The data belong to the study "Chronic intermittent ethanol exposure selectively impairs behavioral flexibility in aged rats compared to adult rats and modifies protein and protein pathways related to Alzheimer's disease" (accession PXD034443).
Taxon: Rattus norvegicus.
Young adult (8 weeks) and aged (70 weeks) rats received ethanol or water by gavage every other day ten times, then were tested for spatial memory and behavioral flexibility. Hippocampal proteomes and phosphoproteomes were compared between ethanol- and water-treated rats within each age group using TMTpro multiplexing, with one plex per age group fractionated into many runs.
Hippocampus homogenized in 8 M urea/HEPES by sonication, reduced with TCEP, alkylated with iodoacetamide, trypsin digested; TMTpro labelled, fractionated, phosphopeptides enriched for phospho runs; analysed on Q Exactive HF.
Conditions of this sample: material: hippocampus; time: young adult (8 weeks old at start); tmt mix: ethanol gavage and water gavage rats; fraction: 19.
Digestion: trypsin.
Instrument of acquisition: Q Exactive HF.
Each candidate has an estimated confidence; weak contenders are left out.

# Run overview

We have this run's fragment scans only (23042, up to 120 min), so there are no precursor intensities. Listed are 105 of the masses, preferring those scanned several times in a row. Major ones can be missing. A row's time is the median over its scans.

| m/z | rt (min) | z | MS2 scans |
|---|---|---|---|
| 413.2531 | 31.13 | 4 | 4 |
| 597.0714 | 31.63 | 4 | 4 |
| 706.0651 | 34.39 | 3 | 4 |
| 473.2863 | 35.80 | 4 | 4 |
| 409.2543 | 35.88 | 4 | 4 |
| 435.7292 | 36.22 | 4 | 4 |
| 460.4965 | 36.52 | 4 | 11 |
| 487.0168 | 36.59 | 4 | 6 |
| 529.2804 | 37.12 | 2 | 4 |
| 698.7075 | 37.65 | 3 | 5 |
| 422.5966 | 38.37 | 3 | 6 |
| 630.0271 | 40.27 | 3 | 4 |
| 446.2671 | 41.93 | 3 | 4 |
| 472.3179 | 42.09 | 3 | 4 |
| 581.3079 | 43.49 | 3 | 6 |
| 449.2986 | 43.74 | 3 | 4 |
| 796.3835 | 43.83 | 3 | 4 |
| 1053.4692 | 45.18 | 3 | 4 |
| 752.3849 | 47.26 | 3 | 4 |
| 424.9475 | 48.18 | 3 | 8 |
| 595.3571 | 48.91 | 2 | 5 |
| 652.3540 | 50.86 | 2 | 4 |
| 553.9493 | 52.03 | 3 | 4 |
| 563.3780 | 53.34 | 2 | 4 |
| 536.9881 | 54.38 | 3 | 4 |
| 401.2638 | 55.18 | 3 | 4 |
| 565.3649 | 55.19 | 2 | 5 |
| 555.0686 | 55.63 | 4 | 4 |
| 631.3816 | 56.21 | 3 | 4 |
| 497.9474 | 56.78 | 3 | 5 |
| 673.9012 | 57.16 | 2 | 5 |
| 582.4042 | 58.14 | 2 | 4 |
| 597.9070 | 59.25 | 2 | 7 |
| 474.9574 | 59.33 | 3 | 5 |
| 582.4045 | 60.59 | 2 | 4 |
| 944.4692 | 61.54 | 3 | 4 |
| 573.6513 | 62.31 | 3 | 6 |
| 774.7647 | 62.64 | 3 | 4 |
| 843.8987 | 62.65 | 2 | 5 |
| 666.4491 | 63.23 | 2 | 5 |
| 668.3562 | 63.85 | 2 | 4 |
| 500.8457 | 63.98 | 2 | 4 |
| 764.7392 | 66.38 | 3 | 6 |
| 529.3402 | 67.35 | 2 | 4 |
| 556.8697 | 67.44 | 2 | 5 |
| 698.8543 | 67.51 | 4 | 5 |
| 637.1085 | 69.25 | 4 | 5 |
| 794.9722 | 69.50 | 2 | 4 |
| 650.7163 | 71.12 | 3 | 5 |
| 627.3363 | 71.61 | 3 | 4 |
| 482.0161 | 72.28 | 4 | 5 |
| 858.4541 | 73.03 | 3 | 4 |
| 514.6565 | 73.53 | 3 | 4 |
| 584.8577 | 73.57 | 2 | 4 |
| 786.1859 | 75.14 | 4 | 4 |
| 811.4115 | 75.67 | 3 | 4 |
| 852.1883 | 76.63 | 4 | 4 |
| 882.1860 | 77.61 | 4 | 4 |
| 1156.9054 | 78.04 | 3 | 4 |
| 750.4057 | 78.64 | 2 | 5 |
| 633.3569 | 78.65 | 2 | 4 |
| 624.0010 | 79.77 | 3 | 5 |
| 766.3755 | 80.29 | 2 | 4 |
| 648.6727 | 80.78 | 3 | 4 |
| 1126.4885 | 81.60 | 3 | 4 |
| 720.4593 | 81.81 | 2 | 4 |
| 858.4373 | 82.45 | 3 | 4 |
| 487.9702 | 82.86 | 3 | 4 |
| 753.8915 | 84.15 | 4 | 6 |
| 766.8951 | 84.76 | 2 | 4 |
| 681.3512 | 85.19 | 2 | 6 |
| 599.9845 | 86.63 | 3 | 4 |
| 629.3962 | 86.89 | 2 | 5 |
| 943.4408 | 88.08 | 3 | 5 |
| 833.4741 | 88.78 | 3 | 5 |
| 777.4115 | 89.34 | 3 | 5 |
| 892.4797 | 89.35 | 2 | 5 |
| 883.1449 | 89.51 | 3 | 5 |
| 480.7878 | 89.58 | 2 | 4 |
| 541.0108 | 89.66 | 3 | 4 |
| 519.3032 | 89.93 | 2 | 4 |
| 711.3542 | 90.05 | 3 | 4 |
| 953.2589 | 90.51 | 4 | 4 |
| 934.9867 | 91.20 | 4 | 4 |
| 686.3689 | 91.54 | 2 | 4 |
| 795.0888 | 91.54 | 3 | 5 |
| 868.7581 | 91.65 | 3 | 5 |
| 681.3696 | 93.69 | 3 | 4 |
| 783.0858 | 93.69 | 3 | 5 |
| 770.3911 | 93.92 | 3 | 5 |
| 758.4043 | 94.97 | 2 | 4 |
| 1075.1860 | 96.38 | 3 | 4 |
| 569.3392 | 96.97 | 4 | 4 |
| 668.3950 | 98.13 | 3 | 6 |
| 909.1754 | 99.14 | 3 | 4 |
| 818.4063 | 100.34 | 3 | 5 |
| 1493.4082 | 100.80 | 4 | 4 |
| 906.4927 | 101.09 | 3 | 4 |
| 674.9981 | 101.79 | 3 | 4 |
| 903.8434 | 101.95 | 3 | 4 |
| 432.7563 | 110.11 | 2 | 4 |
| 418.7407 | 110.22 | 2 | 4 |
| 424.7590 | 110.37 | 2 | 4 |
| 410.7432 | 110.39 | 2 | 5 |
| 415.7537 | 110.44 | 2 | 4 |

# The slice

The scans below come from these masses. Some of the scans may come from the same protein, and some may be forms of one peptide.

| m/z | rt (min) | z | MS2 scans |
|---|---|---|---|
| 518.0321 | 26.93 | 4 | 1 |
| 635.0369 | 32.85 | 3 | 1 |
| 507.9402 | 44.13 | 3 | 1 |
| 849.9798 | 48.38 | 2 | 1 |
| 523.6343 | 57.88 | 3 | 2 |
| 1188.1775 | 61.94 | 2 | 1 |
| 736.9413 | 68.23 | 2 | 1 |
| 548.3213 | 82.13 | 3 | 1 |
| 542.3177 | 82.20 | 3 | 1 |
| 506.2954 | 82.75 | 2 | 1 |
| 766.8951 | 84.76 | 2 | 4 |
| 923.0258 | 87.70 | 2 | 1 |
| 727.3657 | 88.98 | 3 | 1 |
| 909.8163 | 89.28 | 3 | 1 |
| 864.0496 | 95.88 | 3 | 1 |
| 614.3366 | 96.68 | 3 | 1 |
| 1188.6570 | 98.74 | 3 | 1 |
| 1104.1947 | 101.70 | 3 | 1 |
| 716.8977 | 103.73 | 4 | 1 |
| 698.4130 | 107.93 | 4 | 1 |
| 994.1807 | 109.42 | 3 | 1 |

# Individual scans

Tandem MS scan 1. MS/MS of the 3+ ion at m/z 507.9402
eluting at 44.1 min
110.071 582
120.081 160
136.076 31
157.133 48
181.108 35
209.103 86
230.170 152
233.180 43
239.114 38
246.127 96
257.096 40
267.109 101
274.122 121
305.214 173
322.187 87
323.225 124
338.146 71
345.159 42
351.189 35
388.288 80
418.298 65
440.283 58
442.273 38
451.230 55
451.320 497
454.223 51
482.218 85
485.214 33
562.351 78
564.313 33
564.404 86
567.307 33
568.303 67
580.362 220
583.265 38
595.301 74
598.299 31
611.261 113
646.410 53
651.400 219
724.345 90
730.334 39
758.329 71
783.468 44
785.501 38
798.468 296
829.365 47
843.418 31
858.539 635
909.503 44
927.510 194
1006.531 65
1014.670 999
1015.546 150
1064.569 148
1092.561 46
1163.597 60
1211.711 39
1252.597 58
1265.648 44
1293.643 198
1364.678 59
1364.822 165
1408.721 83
Likeliest peptide: IC(+57.02)LAHEFAEK(+304.21) [0.99]
From: Non-lysosomal glucosylceramidase (Gba2, Q5M868)
Annotated peaks:
y1	451.320
y2	580.362
y3	651.400
y4	798.468
y5	927.510
y6	1064.569
y7^2	568.303
y9	1408.721
b2	274.122
b5	595.301
b6	724.345
y2-H2O	562.351
y5-H2O	909.503
a2	246.127
a5	567.307
internal-LAH	322.187
internal-AHE	338.146
internal-C(+57.02)LA	345.159
internal-LAHE	451.230
internal-C(+57.02)LAH	482.218
internal-AHEF	485.214
imm H	110.071
imm F	120.081
cleaved tag	305.214

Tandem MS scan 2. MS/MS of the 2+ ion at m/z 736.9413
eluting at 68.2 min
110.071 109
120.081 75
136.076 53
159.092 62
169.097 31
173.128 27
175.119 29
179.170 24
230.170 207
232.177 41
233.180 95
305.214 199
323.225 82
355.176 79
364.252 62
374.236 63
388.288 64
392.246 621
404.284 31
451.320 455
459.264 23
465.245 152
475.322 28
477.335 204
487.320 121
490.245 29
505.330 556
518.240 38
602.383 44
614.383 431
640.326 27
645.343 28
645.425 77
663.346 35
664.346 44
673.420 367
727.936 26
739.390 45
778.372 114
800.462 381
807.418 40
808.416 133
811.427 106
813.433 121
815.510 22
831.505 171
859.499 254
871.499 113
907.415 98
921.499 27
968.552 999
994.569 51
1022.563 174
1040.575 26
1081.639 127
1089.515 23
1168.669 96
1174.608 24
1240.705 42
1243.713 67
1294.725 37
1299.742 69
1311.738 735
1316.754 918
Likeliest peptide: (+304.21)-SLPAWYK(+304.21) [0.99]
From: Non-lysosomal glucosylceramidase (Gba2, Q5M868)
Annotated peaks:
y1	451.320
y2	614.383
y3	800.462
y4	871.499
y5	968.552
y6	1081.639
b1	392.246
b2	505.330
b3	602.383
b4	673.420
b5	859.499
b6	1022.563
b2-H2O	487.320
a1	364.252
a2	477.335
a4	645.425
a5	831.505
a6	994.569
precursor-H2O^2	727.936
internal-PA	169.097
internal-PAW	355.176
internal-PAWY	518.240
imm Y	136.076
imm W	159.092
cleaved tag	305.214

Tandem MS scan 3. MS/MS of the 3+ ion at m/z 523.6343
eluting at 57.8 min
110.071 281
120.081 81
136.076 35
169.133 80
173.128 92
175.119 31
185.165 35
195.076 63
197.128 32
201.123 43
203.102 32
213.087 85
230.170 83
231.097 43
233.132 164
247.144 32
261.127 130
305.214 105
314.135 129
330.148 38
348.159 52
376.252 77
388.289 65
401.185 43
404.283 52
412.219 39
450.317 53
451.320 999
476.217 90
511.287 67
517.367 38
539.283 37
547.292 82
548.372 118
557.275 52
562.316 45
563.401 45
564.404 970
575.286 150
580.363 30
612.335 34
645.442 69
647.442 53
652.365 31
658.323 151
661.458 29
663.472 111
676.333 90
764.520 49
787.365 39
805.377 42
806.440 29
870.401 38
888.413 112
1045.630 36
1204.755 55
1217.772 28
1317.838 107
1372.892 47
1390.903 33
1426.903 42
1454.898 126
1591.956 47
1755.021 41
Likeliest peptide: M(+15.99)LSAGVTETVLK(+304.21) [0.99]
From: Rap1 GTPase-GDP dissociation stimulator 1 (Rap1gds1, F1M7Y3)
Annotated peaks:
y1	451.320
y2	564.404
y3	663.472
y4	764.520
b2	261.127
b3	348.159
b5	476.217
b6	575.286
b7	676.333
b8	805.377
b2-CH4SO	197.128
b3-H2O	330.148
b4-H2O	401.185
b5-CH4SO	412.219
b6-CH4SO	511.287
b6-H2O	557.275
b7-CH4SO	612.335
b7-H2O	658.323
b8-H2O	787.365
b9-H2O	888.413
a2	233.132
a6	547.292
internal-LS-CO	173.128
internal-LS	201.123
internal-TE-CO	203.102
internal-TE-H2O	213.087
internal-TE	231.097
cleaved tag	305.214

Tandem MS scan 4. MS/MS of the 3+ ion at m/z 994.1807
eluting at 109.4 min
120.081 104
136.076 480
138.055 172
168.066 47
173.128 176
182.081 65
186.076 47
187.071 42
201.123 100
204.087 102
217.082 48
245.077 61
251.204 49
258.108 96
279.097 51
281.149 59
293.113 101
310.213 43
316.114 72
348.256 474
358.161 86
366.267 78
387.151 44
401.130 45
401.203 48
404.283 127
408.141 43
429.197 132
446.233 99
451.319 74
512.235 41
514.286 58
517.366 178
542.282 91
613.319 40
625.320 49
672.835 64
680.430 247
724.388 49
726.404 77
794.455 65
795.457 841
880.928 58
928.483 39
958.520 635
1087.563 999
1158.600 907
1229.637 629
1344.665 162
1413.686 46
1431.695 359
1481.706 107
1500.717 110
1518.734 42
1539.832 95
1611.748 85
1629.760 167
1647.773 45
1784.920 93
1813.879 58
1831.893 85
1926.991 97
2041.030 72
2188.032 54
Likeliest peptide: (+304.21)-VLYDYEAADSSELALLADELITVY [0.99]
From: Endophilin-B2 (Sh3glb2, Q5PPJ9)
Annotated peaks:
y1	182.081
y2	281.149
b1	404.283
b2	517.366
b3	680.430
b4	795.457
b5	958.520
b6	1087.563
b7	1158.600
b8	1229.637
b9	1344.665
b10	1431.695
b11	1518.734
b12	1647.773
b14	1831.893
b10-H2O	1413.686
b11-H2O	1500.717
b12-H2O	1629.760
b14-H2O	1813.879
internal-TV-CO	173.128
internal-AD	187.071
internal-TV	201.123
internal-SE	217.082
internal-DE	245.077
internal-AAD	258.108
internal-YD	279.097
internal-YE	293.113
internal-ADE	316.114
internal-DEL	358.161
internal-EAAD	387.151
internal-SELA	401.203
internal-DYE	408.141
internal-LADE	429.197
imm Y	136.076

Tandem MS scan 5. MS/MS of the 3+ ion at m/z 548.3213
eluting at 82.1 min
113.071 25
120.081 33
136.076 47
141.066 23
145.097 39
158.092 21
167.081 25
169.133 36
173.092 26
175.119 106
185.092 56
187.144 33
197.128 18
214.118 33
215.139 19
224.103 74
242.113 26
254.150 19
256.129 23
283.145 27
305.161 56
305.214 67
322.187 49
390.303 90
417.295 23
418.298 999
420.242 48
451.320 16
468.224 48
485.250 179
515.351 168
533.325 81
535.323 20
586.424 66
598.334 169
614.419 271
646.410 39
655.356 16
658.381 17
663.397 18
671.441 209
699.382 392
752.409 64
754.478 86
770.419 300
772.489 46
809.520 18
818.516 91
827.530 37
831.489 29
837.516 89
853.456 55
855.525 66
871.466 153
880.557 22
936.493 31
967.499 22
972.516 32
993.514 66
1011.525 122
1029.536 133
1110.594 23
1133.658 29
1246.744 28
Likeliest peptide: (+304.21)-LPVGTTATLYFR [0.99]
From: Very-long-chain enoyl-CoA reductase (Tecr, Q64232)
Annotated peaks:
y1	175.119
y2	322.187
y3	485.250
y4	598.334
y5	699.382
y6	770.419
y7	871.466
y8	972.516
y9	1029.536
b1	418.298
b2	515.351
b3	614.419
b4	671.441
b5	772.489
y1-NH3	158.092
y2-NH3	305.161
y3-NH3	468.224
y6-H2O	752.409
y7-H2O	853.456
y9-H2O	1011.525
y10-H2O	1110.594
b5-H2O	754.478
b6-H2O	855.525
a1	390.303
a3	586.424
internal-TA-CO	145.097
internal-PV-CO	169.133
internal-TA	173.092
internal-TL-CO	187.144
internal-PV	197.128
internal-TL	215.139
internal-PVG	254.150
imm F	120.081
imm Y	136.076
cleaved tag	305.214

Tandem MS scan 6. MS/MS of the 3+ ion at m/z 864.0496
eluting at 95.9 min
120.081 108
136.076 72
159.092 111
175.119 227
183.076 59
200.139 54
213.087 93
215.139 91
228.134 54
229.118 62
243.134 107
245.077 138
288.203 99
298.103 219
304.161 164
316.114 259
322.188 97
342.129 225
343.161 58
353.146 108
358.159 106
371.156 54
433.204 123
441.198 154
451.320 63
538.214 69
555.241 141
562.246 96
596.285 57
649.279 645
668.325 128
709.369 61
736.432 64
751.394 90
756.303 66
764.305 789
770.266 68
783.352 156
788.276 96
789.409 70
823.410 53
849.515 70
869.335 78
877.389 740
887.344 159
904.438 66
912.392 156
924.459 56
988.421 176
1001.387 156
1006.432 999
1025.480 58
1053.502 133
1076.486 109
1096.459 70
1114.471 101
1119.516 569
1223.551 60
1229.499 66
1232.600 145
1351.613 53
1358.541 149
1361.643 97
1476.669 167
Likeliest peptide: EADMPDEVNIDELLELDSEEER [0.99]
From: Protein phosphatase 1 regulatory subunit 14A (Ppp1r14a, Q99MC0)
Annotated peaks:
y1	175.119
y2	304.161
y3	433.204
y4	562.246
y5	649.279
y6	764.305
y7	877.389
y8	1006.432
y9	1119.516
y10	1232.600
y11	1361.643
y12	1476.669
b3	316.114
b7	788.276
b8	887.344
b9	1001.387
b10	1114.471
b11	1229.499
b12	1358.541
y8-H2O	988.421
b2-H2O	183.076
b3-H2O	298.103
b7-H2O	770.266
b8-H2O	869.335
b10-H2O	1096.459
internal-NI-CO	200.139
internal-PD	213.087
internal-EL-CO	215.139
internal-NI	228.134
internal-EV	229.118
internal-EL	243.134
internal-DE	245.077
internal-PDE	342.129
internal-EVN	343.161
internal-IDE	358.159
internal-PDEV	441.198
internal-PDEVN	555.241
internal-PDEVNI	668.325

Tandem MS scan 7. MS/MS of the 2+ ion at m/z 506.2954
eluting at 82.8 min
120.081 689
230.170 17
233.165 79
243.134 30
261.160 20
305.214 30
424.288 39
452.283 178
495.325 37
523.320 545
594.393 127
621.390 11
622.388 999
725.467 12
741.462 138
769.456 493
Likeliest peptide: none found

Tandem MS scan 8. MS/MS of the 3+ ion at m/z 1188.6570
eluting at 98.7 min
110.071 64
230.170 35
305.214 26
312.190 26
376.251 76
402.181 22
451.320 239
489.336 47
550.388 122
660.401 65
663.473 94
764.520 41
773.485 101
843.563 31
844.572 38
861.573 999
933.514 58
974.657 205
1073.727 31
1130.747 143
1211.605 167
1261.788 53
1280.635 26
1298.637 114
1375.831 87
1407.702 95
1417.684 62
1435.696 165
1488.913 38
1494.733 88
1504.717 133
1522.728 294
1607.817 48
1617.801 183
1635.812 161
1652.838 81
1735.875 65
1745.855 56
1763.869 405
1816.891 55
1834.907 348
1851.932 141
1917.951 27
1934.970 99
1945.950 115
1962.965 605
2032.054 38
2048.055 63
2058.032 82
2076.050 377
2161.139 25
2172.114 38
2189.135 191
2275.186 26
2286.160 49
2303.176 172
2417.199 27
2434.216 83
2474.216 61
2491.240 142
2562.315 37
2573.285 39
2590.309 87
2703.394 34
Likeliest peptide: (+304.21)-ALGNIC(+57.02)YDSHSLQAQLINMGVIPTLVK(+304.21) [0.99]
From: Rap1 GTPase-GDP dissociation stimulator 1 (Rap1gds1, F1M7Y3)
Annotated peaks:
y1	451.320
y2	550.388
y3	663.473
y4	764.520
y5	861.573
y6	974.657
y7	1073.727
y8	1130.747
y9	1261.788
y10	1375.831
y11	1488.913
b1	376.251
b2	489.336
b4	660.401
b5	773.485
b6	933.514
b8	1211.605
b9	1298.637
b10	1435.696
b11	1522.728
b12	1635.812
b13	1763.869
b14	1834.907
b15	1962.965
b16	2076.050
b17	2189.135
b18	2303.176
b19	2434.216
b20	2491.240
b21	2590.309
b22	2703.394
y5-H2O	843.563
b9-H2O	1280.635
b10-H2O	1417.684
b11-H2O	1504.717
b12-H2O	1617.801
b13-H2O	1745.855
b14-H2O	1816.891
b15-NH3	1945.950
b16-H2O	2058.032
b17-NH3	2172.114
b18-NH3	2286.160
b19-NH3	2417.199
b20-NH3	2474.216
b21-NH3	2573.285
a10	1407.702
a11	1494.733
a12	1607.817
a13	1735.875
a15	1934.970
a16	2048.055
a17	2161.139
a18	2275.186
a21	2562.315
internal-IPT	312.190
internal-NMGV	402.181
imm H	110.071
cleaved tag	305.214

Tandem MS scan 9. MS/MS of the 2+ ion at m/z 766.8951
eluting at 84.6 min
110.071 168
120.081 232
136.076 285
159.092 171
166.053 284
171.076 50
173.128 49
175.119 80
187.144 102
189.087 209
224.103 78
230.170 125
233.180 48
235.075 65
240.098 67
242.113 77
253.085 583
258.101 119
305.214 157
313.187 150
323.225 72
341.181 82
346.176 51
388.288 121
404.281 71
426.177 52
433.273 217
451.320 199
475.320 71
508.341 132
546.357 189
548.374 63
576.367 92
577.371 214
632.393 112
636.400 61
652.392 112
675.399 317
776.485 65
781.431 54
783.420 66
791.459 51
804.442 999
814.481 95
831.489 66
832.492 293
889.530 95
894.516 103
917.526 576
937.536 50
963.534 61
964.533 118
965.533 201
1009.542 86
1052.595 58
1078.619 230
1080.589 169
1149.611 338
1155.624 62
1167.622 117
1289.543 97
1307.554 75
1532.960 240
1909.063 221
Likeliest peptide: (+304.21)-QIEELYSISM(+15.99) [0.99]
From: Long-chain-fatty-acid--CoA ligase 6 (Acsl6, P33124)
Annotated peaks:
y1	166.053
y2	253.085
b1	433.273
b2	546.357
b3	675.399
b4	804.442
b5	917.526
b6	1080.589
b7	1167.622
y2-CH4SO	189.087
y2-H2O	235.075
b7-H2O	1149.611
a5	889.530
a6	1052.595
imm Y	136.076
cleaved tag	305.214

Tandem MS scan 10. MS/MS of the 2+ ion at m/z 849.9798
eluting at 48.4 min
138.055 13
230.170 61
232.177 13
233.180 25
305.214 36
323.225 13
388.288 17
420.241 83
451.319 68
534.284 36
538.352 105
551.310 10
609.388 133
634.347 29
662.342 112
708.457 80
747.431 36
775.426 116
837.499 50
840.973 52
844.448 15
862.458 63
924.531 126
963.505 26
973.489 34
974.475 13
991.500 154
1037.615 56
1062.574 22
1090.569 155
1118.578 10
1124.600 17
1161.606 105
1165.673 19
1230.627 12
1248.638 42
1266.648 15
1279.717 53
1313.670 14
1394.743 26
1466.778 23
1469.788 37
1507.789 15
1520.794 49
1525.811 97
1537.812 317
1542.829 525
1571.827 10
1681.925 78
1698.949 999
Likeliest peptide: (+304.21)-DNQLSEVASK(+304.21) [0.99]
From: Nucleolar and coiled-body phosphoprotein 1 (Nolc1, P41777)
Annotated peaks:
y1	451.319
y2	538.352
y3	609.388
y4	708.457
y5	837.499
y6	924.531
y7	1037.615
y8	1165.673
y9	1279.717
b1	420.241
b2	534.284
b3	662.342
b4	775.426
b5	862.458
b6	991.500
b7	1090.569
b8	1161.606
b9	1248.638
b5-H2O	844.448
b6-H2O	973.489
b6-NH3	974.475
b9-H2O	1230.627
a3	634.347
a4	747.431
a6	963.505
a7	1062.574
precursor-H2O^2	840.973
precursor	1698.949
cleaved tag	305.214

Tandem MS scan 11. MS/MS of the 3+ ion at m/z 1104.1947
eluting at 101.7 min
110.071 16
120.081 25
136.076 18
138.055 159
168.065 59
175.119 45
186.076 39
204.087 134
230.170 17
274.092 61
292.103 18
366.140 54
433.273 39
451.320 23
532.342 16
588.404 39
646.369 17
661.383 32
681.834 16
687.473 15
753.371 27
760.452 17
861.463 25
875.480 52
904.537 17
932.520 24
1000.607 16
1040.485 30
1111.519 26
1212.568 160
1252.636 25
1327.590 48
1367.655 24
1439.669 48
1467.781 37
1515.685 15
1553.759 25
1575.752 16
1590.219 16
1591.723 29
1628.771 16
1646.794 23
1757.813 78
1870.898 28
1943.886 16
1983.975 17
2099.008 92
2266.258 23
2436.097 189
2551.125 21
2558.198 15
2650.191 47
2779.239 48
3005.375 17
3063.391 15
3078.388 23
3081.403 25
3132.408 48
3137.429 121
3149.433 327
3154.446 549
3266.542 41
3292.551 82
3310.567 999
Likeliest peptide: unassigned

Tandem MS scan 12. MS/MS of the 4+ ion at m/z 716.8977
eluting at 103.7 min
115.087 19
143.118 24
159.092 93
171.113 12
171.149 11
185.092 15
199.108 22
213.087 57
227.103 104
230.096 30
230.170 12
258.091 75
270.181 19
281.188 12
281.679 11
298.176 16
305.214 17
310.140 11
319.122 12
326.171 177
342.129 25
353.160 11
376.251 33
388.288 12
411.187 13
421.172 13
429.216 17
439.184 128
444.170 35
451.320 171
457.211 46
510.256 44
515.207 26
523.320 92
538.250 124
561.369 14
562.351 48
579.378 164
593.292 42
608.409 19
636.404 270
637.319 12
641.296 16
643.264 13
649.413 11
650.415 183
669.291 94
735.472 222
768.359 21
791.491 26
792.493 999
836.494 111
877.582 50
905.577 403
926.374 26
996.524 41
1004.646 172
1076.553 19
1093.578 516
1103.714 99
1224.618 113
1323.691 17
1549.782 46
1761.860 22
Likeliest peptide: (+304.21)-AFLVGIVVPDPEVMPC(+57.02)WAQK(+304.21) [0.99]
From: Long-chain-fatty-acid--CoA ligase 6 (Acsl6, P33124)
Annotated peaks:
y1	451.320
y2	579.378
y3	650.415
y4	836.494
y5	996.524
y6	1093.578
y7	1224.618
y8	1323.691
y10	1549.782
y12	1761.860
b1	376.251
b2	523.320
b3	636.404
b4	735.472
b5	792.493
b6	905.577
b7	1004.646
b8	1103.714
y2-H2O	561.369
y2-NH3	562.351
y2-NH3^2	281.679
y6-NH3	1076.553
a3	608.409
a6	877.582
internal-GI-CO	143.118
internal-GI	171.113
internal-PD-CO	185.092
internal-PE-CO	199.108
internal-PD	213.087
internal-PE	227.103
internal-PC(+57.02)-CO	230.096
internal-PC(+57.02)	258.091
internal-LVG	270.181
internal-PDP	310.140
internal-PEV	326.171
internal-DPE	342.129
internal-PDPE	439.184
internal-PC(+57.02)W	444.170
internal-PEVM	457.211
internal-PC(+57.02)WA	515.207
internal-PDPEV	538.250
internal-PC(+57.02)WAQ	643.264
internal-PDPEVM	669.291
imm W	159.092
cleaved tag	305.214

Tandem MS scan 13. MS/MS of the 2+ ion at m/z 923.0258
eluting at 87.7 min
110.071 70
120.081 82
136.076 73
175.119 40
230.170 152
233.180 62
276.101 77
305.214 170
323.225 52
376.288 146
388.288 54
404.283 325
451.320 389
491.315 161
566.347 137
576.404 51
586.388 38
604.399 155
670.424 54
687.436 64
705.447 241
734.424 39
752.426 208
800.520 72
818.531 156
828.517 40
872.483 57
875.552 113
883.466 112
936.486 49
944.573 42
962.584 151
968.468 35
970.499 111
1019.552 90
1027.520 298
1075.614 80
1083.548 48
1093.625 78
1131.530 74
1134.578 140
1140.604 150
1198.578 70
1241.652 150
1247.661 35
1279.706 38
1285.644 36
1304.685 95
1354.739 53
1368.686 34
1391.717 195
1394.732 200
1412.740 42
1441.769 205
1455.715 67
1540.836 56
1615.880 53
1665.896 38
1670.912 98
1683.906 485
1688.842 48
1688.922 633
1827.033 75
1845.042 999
Likeliest peptide: (+304.21)-VSLTLGSMWDK(+304.21) [0.99]
From: Glucosidase II alpha subunit (Ganab, D3ZAN3)
Annotated peaks:
y1	451.320
y2	566.347
y3	752.426
y4	883.466
y5	970.499
y6	1027.520
y7	1140.604
y8	1241.652
y9	1354.739
y10	1441.769
b1	404.283
b2	491.315
b3	604.399
b4	705.447
b5	818.531
b6	875.552
b7	962.584
b8	1093.625
b9	1279.706
b10	1394.732
b3-H2O	586.388
b4-H2O	687.436
b5-H2O	800.520
b7-H2O	944.573
b8-H2O	1075.614
a1	376.288
a3	576.404
precursor	1845.042
internal-GSM	276.101
cleaved tag	305.214

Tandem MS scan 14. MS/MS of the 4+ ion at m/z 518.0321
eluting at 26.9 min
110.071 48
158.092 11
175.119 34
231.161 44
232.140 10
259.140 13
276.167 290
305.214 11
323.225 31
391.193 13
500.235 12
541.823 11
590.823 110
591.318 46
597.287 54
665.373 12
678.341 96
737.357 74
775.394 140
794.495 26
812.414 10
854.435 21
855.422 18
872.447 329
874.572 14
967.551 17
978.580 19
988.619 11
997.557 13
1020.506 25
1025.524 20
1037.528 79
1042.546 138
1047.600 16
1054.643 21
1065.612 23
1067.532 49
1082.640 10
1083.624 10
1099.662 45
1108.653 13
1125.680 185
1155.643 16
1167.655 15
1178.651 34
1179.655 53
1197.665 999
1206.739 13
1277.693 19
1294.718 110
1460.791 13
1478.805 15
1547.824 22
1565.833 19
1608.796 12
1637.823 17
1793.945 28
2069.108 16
Likeliest peptide: (+304.21)-RPPRPSSDPPSSLDTR [0.99]
From: Microtubule-associated serine/threonine-protein kinase 1 (Mast1, Q810W7)
Annotated peaks:
y1	175.119
y2	276.167
y3	391.193
y6	678.341
y7	775.394
y8	872.447
y15	1608.796
b1^2	231.161
b7	1082.640
b7^2	541.823
b8	1197.665
b9	1294.718
b11	1478.805
b12	1565.833
b14	1793.945
y1-NH3	158.092
y2-NH3	259.140
y8-H2O	854.435
y8-NH3	855.422
b4-NH3	794.495
b6-NH3	978.580
b7-NH3	1065.612
b8-H2O	1179.655
b8-NH3^2	590.823
b9-NH3	1277.693
b11-H2O	1460.791
b12-H2O	1547.824
a7	1054.643
precursor	2069.108
internal-PSSLD	500.235
internal-PPSSLD	597.287
cleaved tag	305.214

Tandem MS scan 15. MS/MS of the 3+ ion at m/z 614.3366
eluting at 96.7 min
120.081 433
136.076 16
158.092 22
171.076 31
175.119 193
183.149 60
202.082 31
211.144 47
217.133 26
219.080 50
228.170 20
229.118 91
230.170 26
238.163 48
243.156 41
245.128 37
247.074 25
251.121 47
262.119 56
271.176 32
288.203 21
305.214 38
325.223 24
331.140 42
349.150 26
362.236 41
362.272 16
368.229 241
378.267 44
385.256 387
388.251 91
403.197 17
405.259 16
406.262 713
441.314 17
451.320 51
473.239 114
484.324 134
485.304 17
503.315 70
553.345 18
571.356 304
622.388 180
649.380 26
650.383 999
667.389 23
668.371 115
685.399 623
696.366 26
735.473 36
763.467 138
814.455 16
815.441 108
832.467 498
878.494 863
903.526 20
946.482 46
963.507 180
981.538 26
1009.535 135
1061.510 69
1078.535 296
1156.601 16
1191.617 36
Likeliest peptide: (+304.21)-TPFIDMFNSVPLR [0.99]
From: Non-lysosomal glucosylceramidase (Gba2, Q5M868)
Annotated peaks:
y1	175.119
y2	288.203
y3	385.256
y4	484.324
y5	571.356
y6	685.399
y7	832.467
y8	963.507
y9	1078.535
y10	1191.617
b1	406.262
b2	503.315
b3	650.383
b4	763.467
b5	878.494
b6	1009.535
b7	1156.601
y1-NH3	158.092
y2-NH3	271.176
y3-NH3	368.229
y5-H2O	553.345
y6-H2O	667.389
y6-NH3	668.371
y7-H2O	814.455
y7-NH3	815.441
y8-NH3	946.482
y9-NH3	1061.510
b2-H2O	485.304
a1	378.267
a3	622.388
a4	735.473
a6	981.538
internal-PL-CO	183.149
internal-NS	202.082
internal-PL	211.144
internal-PF-CO	217.133
internal-DM-CO	219.080
internal-ID	229.118
internal-PF	245.128
internal-DM	247.074
internal-FN	262.119
internal-FNS-H2O	331.140
internal-FNS	349.150
internal-PFID	473.239
imm F	120.081
cleaved tag	305.214

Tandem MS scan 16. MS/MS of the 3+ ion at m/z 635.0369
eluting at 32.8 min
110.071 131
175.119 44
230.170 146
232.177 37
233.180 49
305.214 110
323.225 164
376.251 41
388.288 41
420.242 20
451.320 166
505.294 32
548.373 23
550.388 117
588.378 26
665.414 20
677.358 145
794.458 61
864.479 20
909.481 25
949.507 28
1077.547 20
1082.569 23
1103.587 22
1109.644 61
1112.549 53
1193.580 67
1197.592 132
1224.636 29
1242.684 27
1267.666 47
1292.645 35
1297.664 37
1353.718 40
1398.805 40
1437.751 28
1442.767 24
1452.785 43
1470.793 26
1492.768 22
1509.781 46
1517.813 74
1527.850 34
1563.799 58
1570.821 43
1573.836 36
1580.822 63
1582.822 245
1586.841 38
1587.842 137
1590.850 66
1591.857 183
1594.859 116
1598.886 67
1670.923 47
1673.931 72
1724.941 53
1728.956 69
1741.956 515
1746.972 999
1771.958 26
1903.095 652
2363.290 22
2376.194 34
Likeliest peptide: (+304.21)-AEGK(+304.21)DEDVK(+304.21) [0.90]
From: Pre-mRNA cleavage complex 2 protein Pcf11 (Pcf11, A0A8I6GJT1)
Annotated peaks:
y1	451.320
y2	550.388
y3	665.414
y4	794.458
y5	909.481
y7	1398.805
y8	1527.850
b1	376.251
b2	505.294
b5	1109.644
b7	1353.718
b7^2	677.358
b8	1452.785
precursor	1903.095
cleaved tag	305.214

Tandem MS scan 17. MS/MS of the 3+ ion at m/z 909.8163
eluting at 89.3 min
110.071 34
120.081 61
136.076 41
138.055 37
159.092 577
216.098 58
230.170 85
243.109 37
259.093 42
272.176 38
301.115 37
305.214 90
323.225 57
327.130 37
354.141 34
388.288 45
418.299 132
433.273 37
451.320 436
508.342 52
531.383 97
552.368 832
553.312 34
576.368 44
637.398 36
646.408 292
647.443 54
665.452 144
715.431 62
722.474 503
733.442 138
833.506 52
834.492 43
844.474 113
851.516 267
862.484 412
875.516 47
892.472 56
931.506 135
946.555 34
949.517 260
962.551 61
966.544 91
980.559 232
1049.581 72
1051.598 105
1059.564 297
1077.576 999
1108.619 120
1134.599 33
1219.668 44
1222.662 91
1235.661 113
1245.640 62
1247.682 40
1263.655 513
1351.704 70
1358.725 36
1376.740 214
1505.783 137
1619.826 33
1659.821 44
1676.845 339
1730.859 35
Likeliest peptide: (+304.21)-LLDSESQWLENGAEEGITK(+304.21) [0.99]
From: Palmitoyltransferase (Zdhhc20, E9PT74)
Annotated peaks:
y1	451.320
y2	552.368
y3	665.452
y4	722.474
y5	851.516
y6	980.559
y7	1051.598
y8	1108.619
y9	1222.662
y10	1351.704
b1	418.299
b2	531.383
b3	646.408
b4	733.442
b5	862.484
b6	949.517
b7	1077.576
b8	1263.655
b9	1376.740
b10	1505.783
b11	1619.826
b12	1676.845
y3-H2O	647.443
y5-H2O	833.506
y5-NH3	834.492
y6-H2O	962.551
b4-H2O	715.431
b5-H2O	844.474
b6-H2O	931.506
b7-H2O	1059.564
b8-H2O	1245.640
b9-H2O	1358.725
b12-NH3	1659.821
b13-NH3	1730.859
a7	1049.581
a8	1235.661
internal-SQ	216.098
internal-NGA	243.109
internal-EE	259.093
internal-ENG	301.115
imm W	159.092
cleaved tag	305.214

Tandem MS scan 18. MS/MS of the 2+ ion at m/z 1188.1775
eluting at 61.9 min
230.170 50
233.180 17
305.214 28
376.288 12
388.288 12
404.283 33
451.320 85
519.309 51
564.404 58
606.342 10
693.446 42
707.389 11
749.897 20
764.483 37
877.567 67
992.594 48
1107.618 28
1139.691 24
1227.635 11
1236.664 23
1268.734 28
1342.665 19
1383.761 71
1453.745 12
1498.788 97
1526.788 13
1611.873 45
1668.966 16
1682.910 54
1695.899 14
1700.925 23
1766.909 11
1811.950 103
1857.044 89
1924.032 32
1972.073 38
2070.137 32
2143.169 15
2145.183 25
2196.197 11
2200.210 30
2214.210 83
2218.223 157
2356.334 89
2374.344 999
Likeliest peptide: (+304.21)-VDSTK(+304.21)EDDLAELK(+304.21) [0.99]
From: Rap1 GTPase-GDP dissociation stimulator 1 (Rap1gds1, F1M7Y3)
Annotated peaks:
y1	451.320
y2	564.404
y3	693.446
y4	764.483
y5	877.567
y6	992.594
y7	1107.618
y8	1236.664
y9	1668.966
y11	1857.044
y12	1972.073
b1	404.283
b2	519.309
b3	606.342
b4	707.389
b5	1139.691
b6	1268.734
b7	1383.761
b8	1498.788
b8^2	749.897
b9	1611.873
b10	1682.910
b11	1811.950
a1	376.288
cleaved tag	305.214

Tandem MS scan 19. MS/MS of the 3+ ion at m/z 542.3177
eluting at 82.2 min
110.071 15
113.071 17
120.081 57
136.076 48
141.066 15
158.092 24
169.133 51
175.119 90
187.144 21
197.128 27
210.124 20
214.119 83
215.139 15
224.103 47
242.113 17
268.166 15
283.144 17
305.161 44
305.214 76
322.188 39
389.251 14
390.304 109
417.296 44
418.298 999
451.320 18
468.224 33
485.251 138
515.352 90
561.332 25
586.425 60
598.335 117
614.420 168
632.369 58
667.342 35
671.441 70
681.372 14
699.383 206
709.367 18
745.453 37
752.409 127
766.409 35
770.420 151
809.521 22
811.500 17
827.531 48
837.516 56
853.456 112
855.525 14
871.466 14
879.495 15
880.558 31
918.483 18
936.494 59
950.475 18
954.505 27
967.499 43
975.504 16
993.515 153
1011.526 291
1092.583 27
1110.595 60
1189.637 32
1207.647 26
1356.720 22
Compared with scan 5, this peptide measures about 18.01 Da lighter. The peaks in common include that scan's b4, y1, y2, y3, y4, y5, y6 and y7. Moved by the same mass: that scan's y8 to 954.505, y9 to 1011.526.
Likeliest peptide: (+304.21)-LPVGT(-18.01)TATLYFR [0.60]; alternatively (+304.21)-LPVGTT(-18.01)ATLYFR [0.30]
Positional isomers that this scan does not fully resolve.
From: Very-long-chain enoyl-CoA reductase (Tecr, Q64232)
Annotated peaks (top candidate):
y1	175.119
y2	322.188
y3	485.251
y4	598.335
y5	699.383
y6	770.420
y7	871.466
y8	954.505
y9	1011.526
y10	1110.595
y11	1207.647
b1	418.298
b2	515.352
b3	614.420
b4	671.441
b6	855.525
y1-NH3	158.092
y2-NH3	305.161
y3-NH3	468.224
y5-H2O	681.372
y6-H2O	752.409
y7-H2O	853.456
y8-H2O	936.494
y9-H2O	993.515
y10-H2O	1092.583
y11-H2O	1189.637
b6-H2O	837.516
a1	390.304
a3	586.425
a6	827.531
internal-GT(-18.01)-CO	113.071
internal-GT(-18.01)	141.066
internal-PV-CO	169.133
internal-TL-CO	187.144
internal-PV	197.128
internal-TL	215.139
internal-GT(-18.01)T-H2O	224.103
internal-GT(-18.01)T	242.113
imm F	120.081
imm Y	136.076
cleaved tag	305.214

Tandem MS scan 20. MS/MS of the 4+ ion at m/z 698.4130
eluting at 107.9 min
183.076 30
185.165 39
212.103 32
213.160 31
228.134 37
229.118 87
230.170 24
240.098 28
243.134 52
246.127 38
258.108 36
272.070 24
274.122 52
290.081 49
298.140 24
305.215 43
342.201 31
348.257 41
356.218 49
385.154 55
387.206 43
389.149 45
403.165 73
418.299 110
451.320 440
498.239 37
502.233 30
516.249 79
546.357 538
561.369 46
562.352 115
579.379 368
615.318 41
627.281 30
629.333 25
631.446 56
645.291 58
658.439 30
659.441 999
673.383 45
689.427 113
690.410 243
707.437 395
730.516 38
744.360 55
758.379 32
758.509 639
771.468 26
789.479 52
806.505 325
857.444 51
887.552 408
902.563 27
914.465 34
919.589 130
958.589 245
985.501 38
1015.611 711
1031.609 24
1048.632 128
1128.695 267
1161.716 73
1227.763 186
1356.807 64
Likeliest peptide: (+304.21)-LQLVEAGLVEC(+57.02)LLEIVQQK(+304.21) [0.99]
From: Rap1 GTPase-GDP dissociation stimulator 1 (Rap1gds1, F1M7Y3)
Annotated peaks:
y1	451.320
y2	579.379
y3	707.437
y4	806.505
y5	919.589
y6	1048.632
y7	1161.716
b1	418.299
b2	546.357
b3	659.441
b4	758.509
b5	887.552
b6	958.589
b7	1015.611
b8	1128.695
b9	1227.763
b10	1356.807
y2-H2O	561.369
y2-NH3	562.352
y3-H2O	689.427
y3-NH3	690.410
y4-NH3	789.479
y5-NH3	902.563
y6-NH3	1031.609
a3	631.446
a4	730.516
internal-LV-CO	185.165
internal-LV	213.160
internal-VQ	228.134
internal-VE	229.118
internal-EAG-H2O	240.098
internal-LE	243.134
internal-C(+57.02)L-CO	246.127
internal-EAG	258.108
internal-EC(+57.02)-H2O	272.070
internal-C(+57.02)L	274.122
internal-EC(+57.02)	290.081
internal-LVE	342.201
internal-LLE	356.218
internal-EC(+57.02)L-H2O	385.154
internal-C(+57.02)LL	387.206
internal-VEC(+57.02)	389.149
internal-EC(+57.02)L	403.165
internal-LVEC(+57.02)	502.233
internal-EC(+57.02)LL	516.249
cleaved tag	305.215

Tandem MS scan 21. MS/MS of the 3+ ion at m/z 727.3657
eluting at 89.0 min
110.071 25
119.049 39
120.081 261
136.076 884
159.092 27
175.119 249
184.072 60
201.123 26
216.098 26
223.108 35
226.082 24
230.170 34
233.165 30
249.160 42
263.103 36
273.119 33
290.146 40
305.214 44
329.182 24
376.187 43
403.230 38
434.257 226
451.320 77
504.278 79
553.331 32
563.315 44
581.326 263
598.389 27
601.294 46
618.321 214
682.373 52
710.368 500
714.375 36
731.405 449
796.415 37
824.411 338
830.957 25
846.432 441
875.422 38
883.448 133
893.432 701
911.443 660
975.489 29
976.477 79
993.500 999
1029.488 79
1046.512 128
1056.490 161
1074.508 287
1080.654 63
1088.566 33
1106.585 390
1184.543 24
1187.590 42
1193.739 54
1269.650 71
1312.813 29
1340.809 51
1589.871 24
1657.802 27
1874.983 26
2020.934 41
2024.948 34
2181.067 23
Likeliest peptide: (+304.21)-EFENSYIFDINTIDR [0.99]
From: GRB2-associated binding protein 1 (Gab1, A0ABK0M2Z7)
Annotated peaks:
y1	175.119
y2	290.146
y3	403.230
y4	504.278
y5	618.321
y6	731.405
y7	846.432
y8	993.500
y9	1106.585
y10	1269.650
b1	434.257
b2	581.326
b3	710.368
b4	824.411
b5	911.443
b6	1074.508
b7	1187.590
y2-NH3	273.119
y5-NH3	601.294
y6-NH3	714.375
y8-H2O	975.489
y8-NH3	976.477
y9-H2O	1088.566
b2-H2O	563.315
b5-H2O	893.432
b6-H2O	1056.490
a2	553.331
a3	682.373
a4	796.415
a5	883.448
a6	1046.512
internal-NT	216.098
internal-FD	263.103
internal-INT	329.182
internal-IFD	376.187
imm F	120.081
imm Y	136.076
cleaved tag	305.214

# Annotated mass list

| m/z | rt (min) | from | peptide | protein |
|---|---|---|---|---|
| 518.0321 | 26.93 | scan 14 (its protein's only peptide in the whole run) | (+304.21)-RPPRPSSDPPSSLDTR | Mast1 (rests on one peptide) |
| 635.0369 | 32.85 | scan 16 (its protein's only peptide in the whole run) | (+304.21)-AEGK(+304.21)DEDVK(+304.21) | Pcf11 (rests on one peptide) |
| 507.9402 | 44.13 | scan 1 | IC(+57.02)LAHEFAEK(+304.21) | Gba2 |
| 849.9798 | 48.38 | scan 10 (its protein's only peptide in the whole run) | (+304.21)-DNQLSEVASK(+304.21) | Nolc1 (rests on one peptide) |
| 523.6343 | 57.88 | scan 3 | M(+15.99)LSAGVTETVLK(+304.21) | Rap1gds1 |
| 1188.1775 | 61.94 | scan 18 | (+304.21)-VDSTK(+304.21)EDDLAELK(+304.21) | Rap1gds1 |
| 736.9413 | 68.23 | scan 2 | (+304.21)-SLPAWYK(+304.21) | Gba2 |
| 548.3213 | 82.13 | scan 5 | (+304.21)-LPVGTTATLYFR | Tecr |
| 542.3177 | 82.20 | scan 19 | (+304.21)-LPVGT(-18.01)TATLYFR (site uncertain) | Tecr |
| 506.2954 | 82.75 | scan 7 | unlabelled | - |
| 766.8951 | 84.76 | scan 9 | (+304.21)-QIEELYSISM(+15.99) | Acsl6 |
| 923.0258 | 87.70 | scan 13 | (+304.21)-VSLTLGSMWDK(+304.21) | Ganab |
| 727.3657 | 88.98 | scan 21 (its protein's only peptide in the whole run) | (+304.21)-EFENSYIFDINTIDR | Gab1 (rests on one peptide) |
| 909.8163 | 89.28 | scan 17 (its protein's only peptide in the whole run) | (+304.21)-LLDSESQWLENGAEEGITK(+304.21) | Zdhhc20 (rests on one peptide) |
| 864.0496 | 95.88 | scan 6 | EADMPDEVNIDELLELDSEEER | Ppp1r14a |
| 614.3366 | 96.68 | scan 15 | (+304.21)-TPFIDMFNSVPLR | Gba2 |
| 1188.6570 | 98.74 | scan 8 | (+304.21)-ALGNIC(+57.02)YDSHSLQAQLINMGVIPTLVK(+304.21) | Rap1gds1 |
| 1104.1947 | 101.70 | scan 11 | unlabelled | - |
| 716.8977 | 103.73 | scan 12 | (+304.21)-AFLVGIVVPDPEVMPC(+57.02)WAQK(+304.21) | Acsl6 |
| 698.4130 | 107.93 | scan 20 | (+304.21)-LQLVEAGLVEC(+57.02)LLEIVQQK(+304.21) | Rap1gds1 |
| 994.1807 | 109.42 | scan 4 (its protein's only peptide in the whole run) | (+304.21)-VLYDYEAADSSELALLADELITVY | Sh3glb2 (rests on one peptide) |

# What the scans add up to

- Scans 1, 2 and 15: 3 peptides of Non-lysosomal glucosylceramidase (Gba2, Q5M868). These scans cover residues 79-88, 126-138 and 462-468 of its 912 residues.
- Scans 3, 8, 18 and 20: 4 peptides of Rap1 GTPase-GDP dissociation stimulator 1 (Rap1gds1, F1M7Y3). These scans cover residues 112-138, 210-241 and 349-360 of its 558 residues.
- Scans 9 and 12: 2 peptides of Long-chain-fatty-acid--CoA ligase 6 (Acsl6, P33124). These scans cover residues 595-614 and 688-697 of its 697 residues.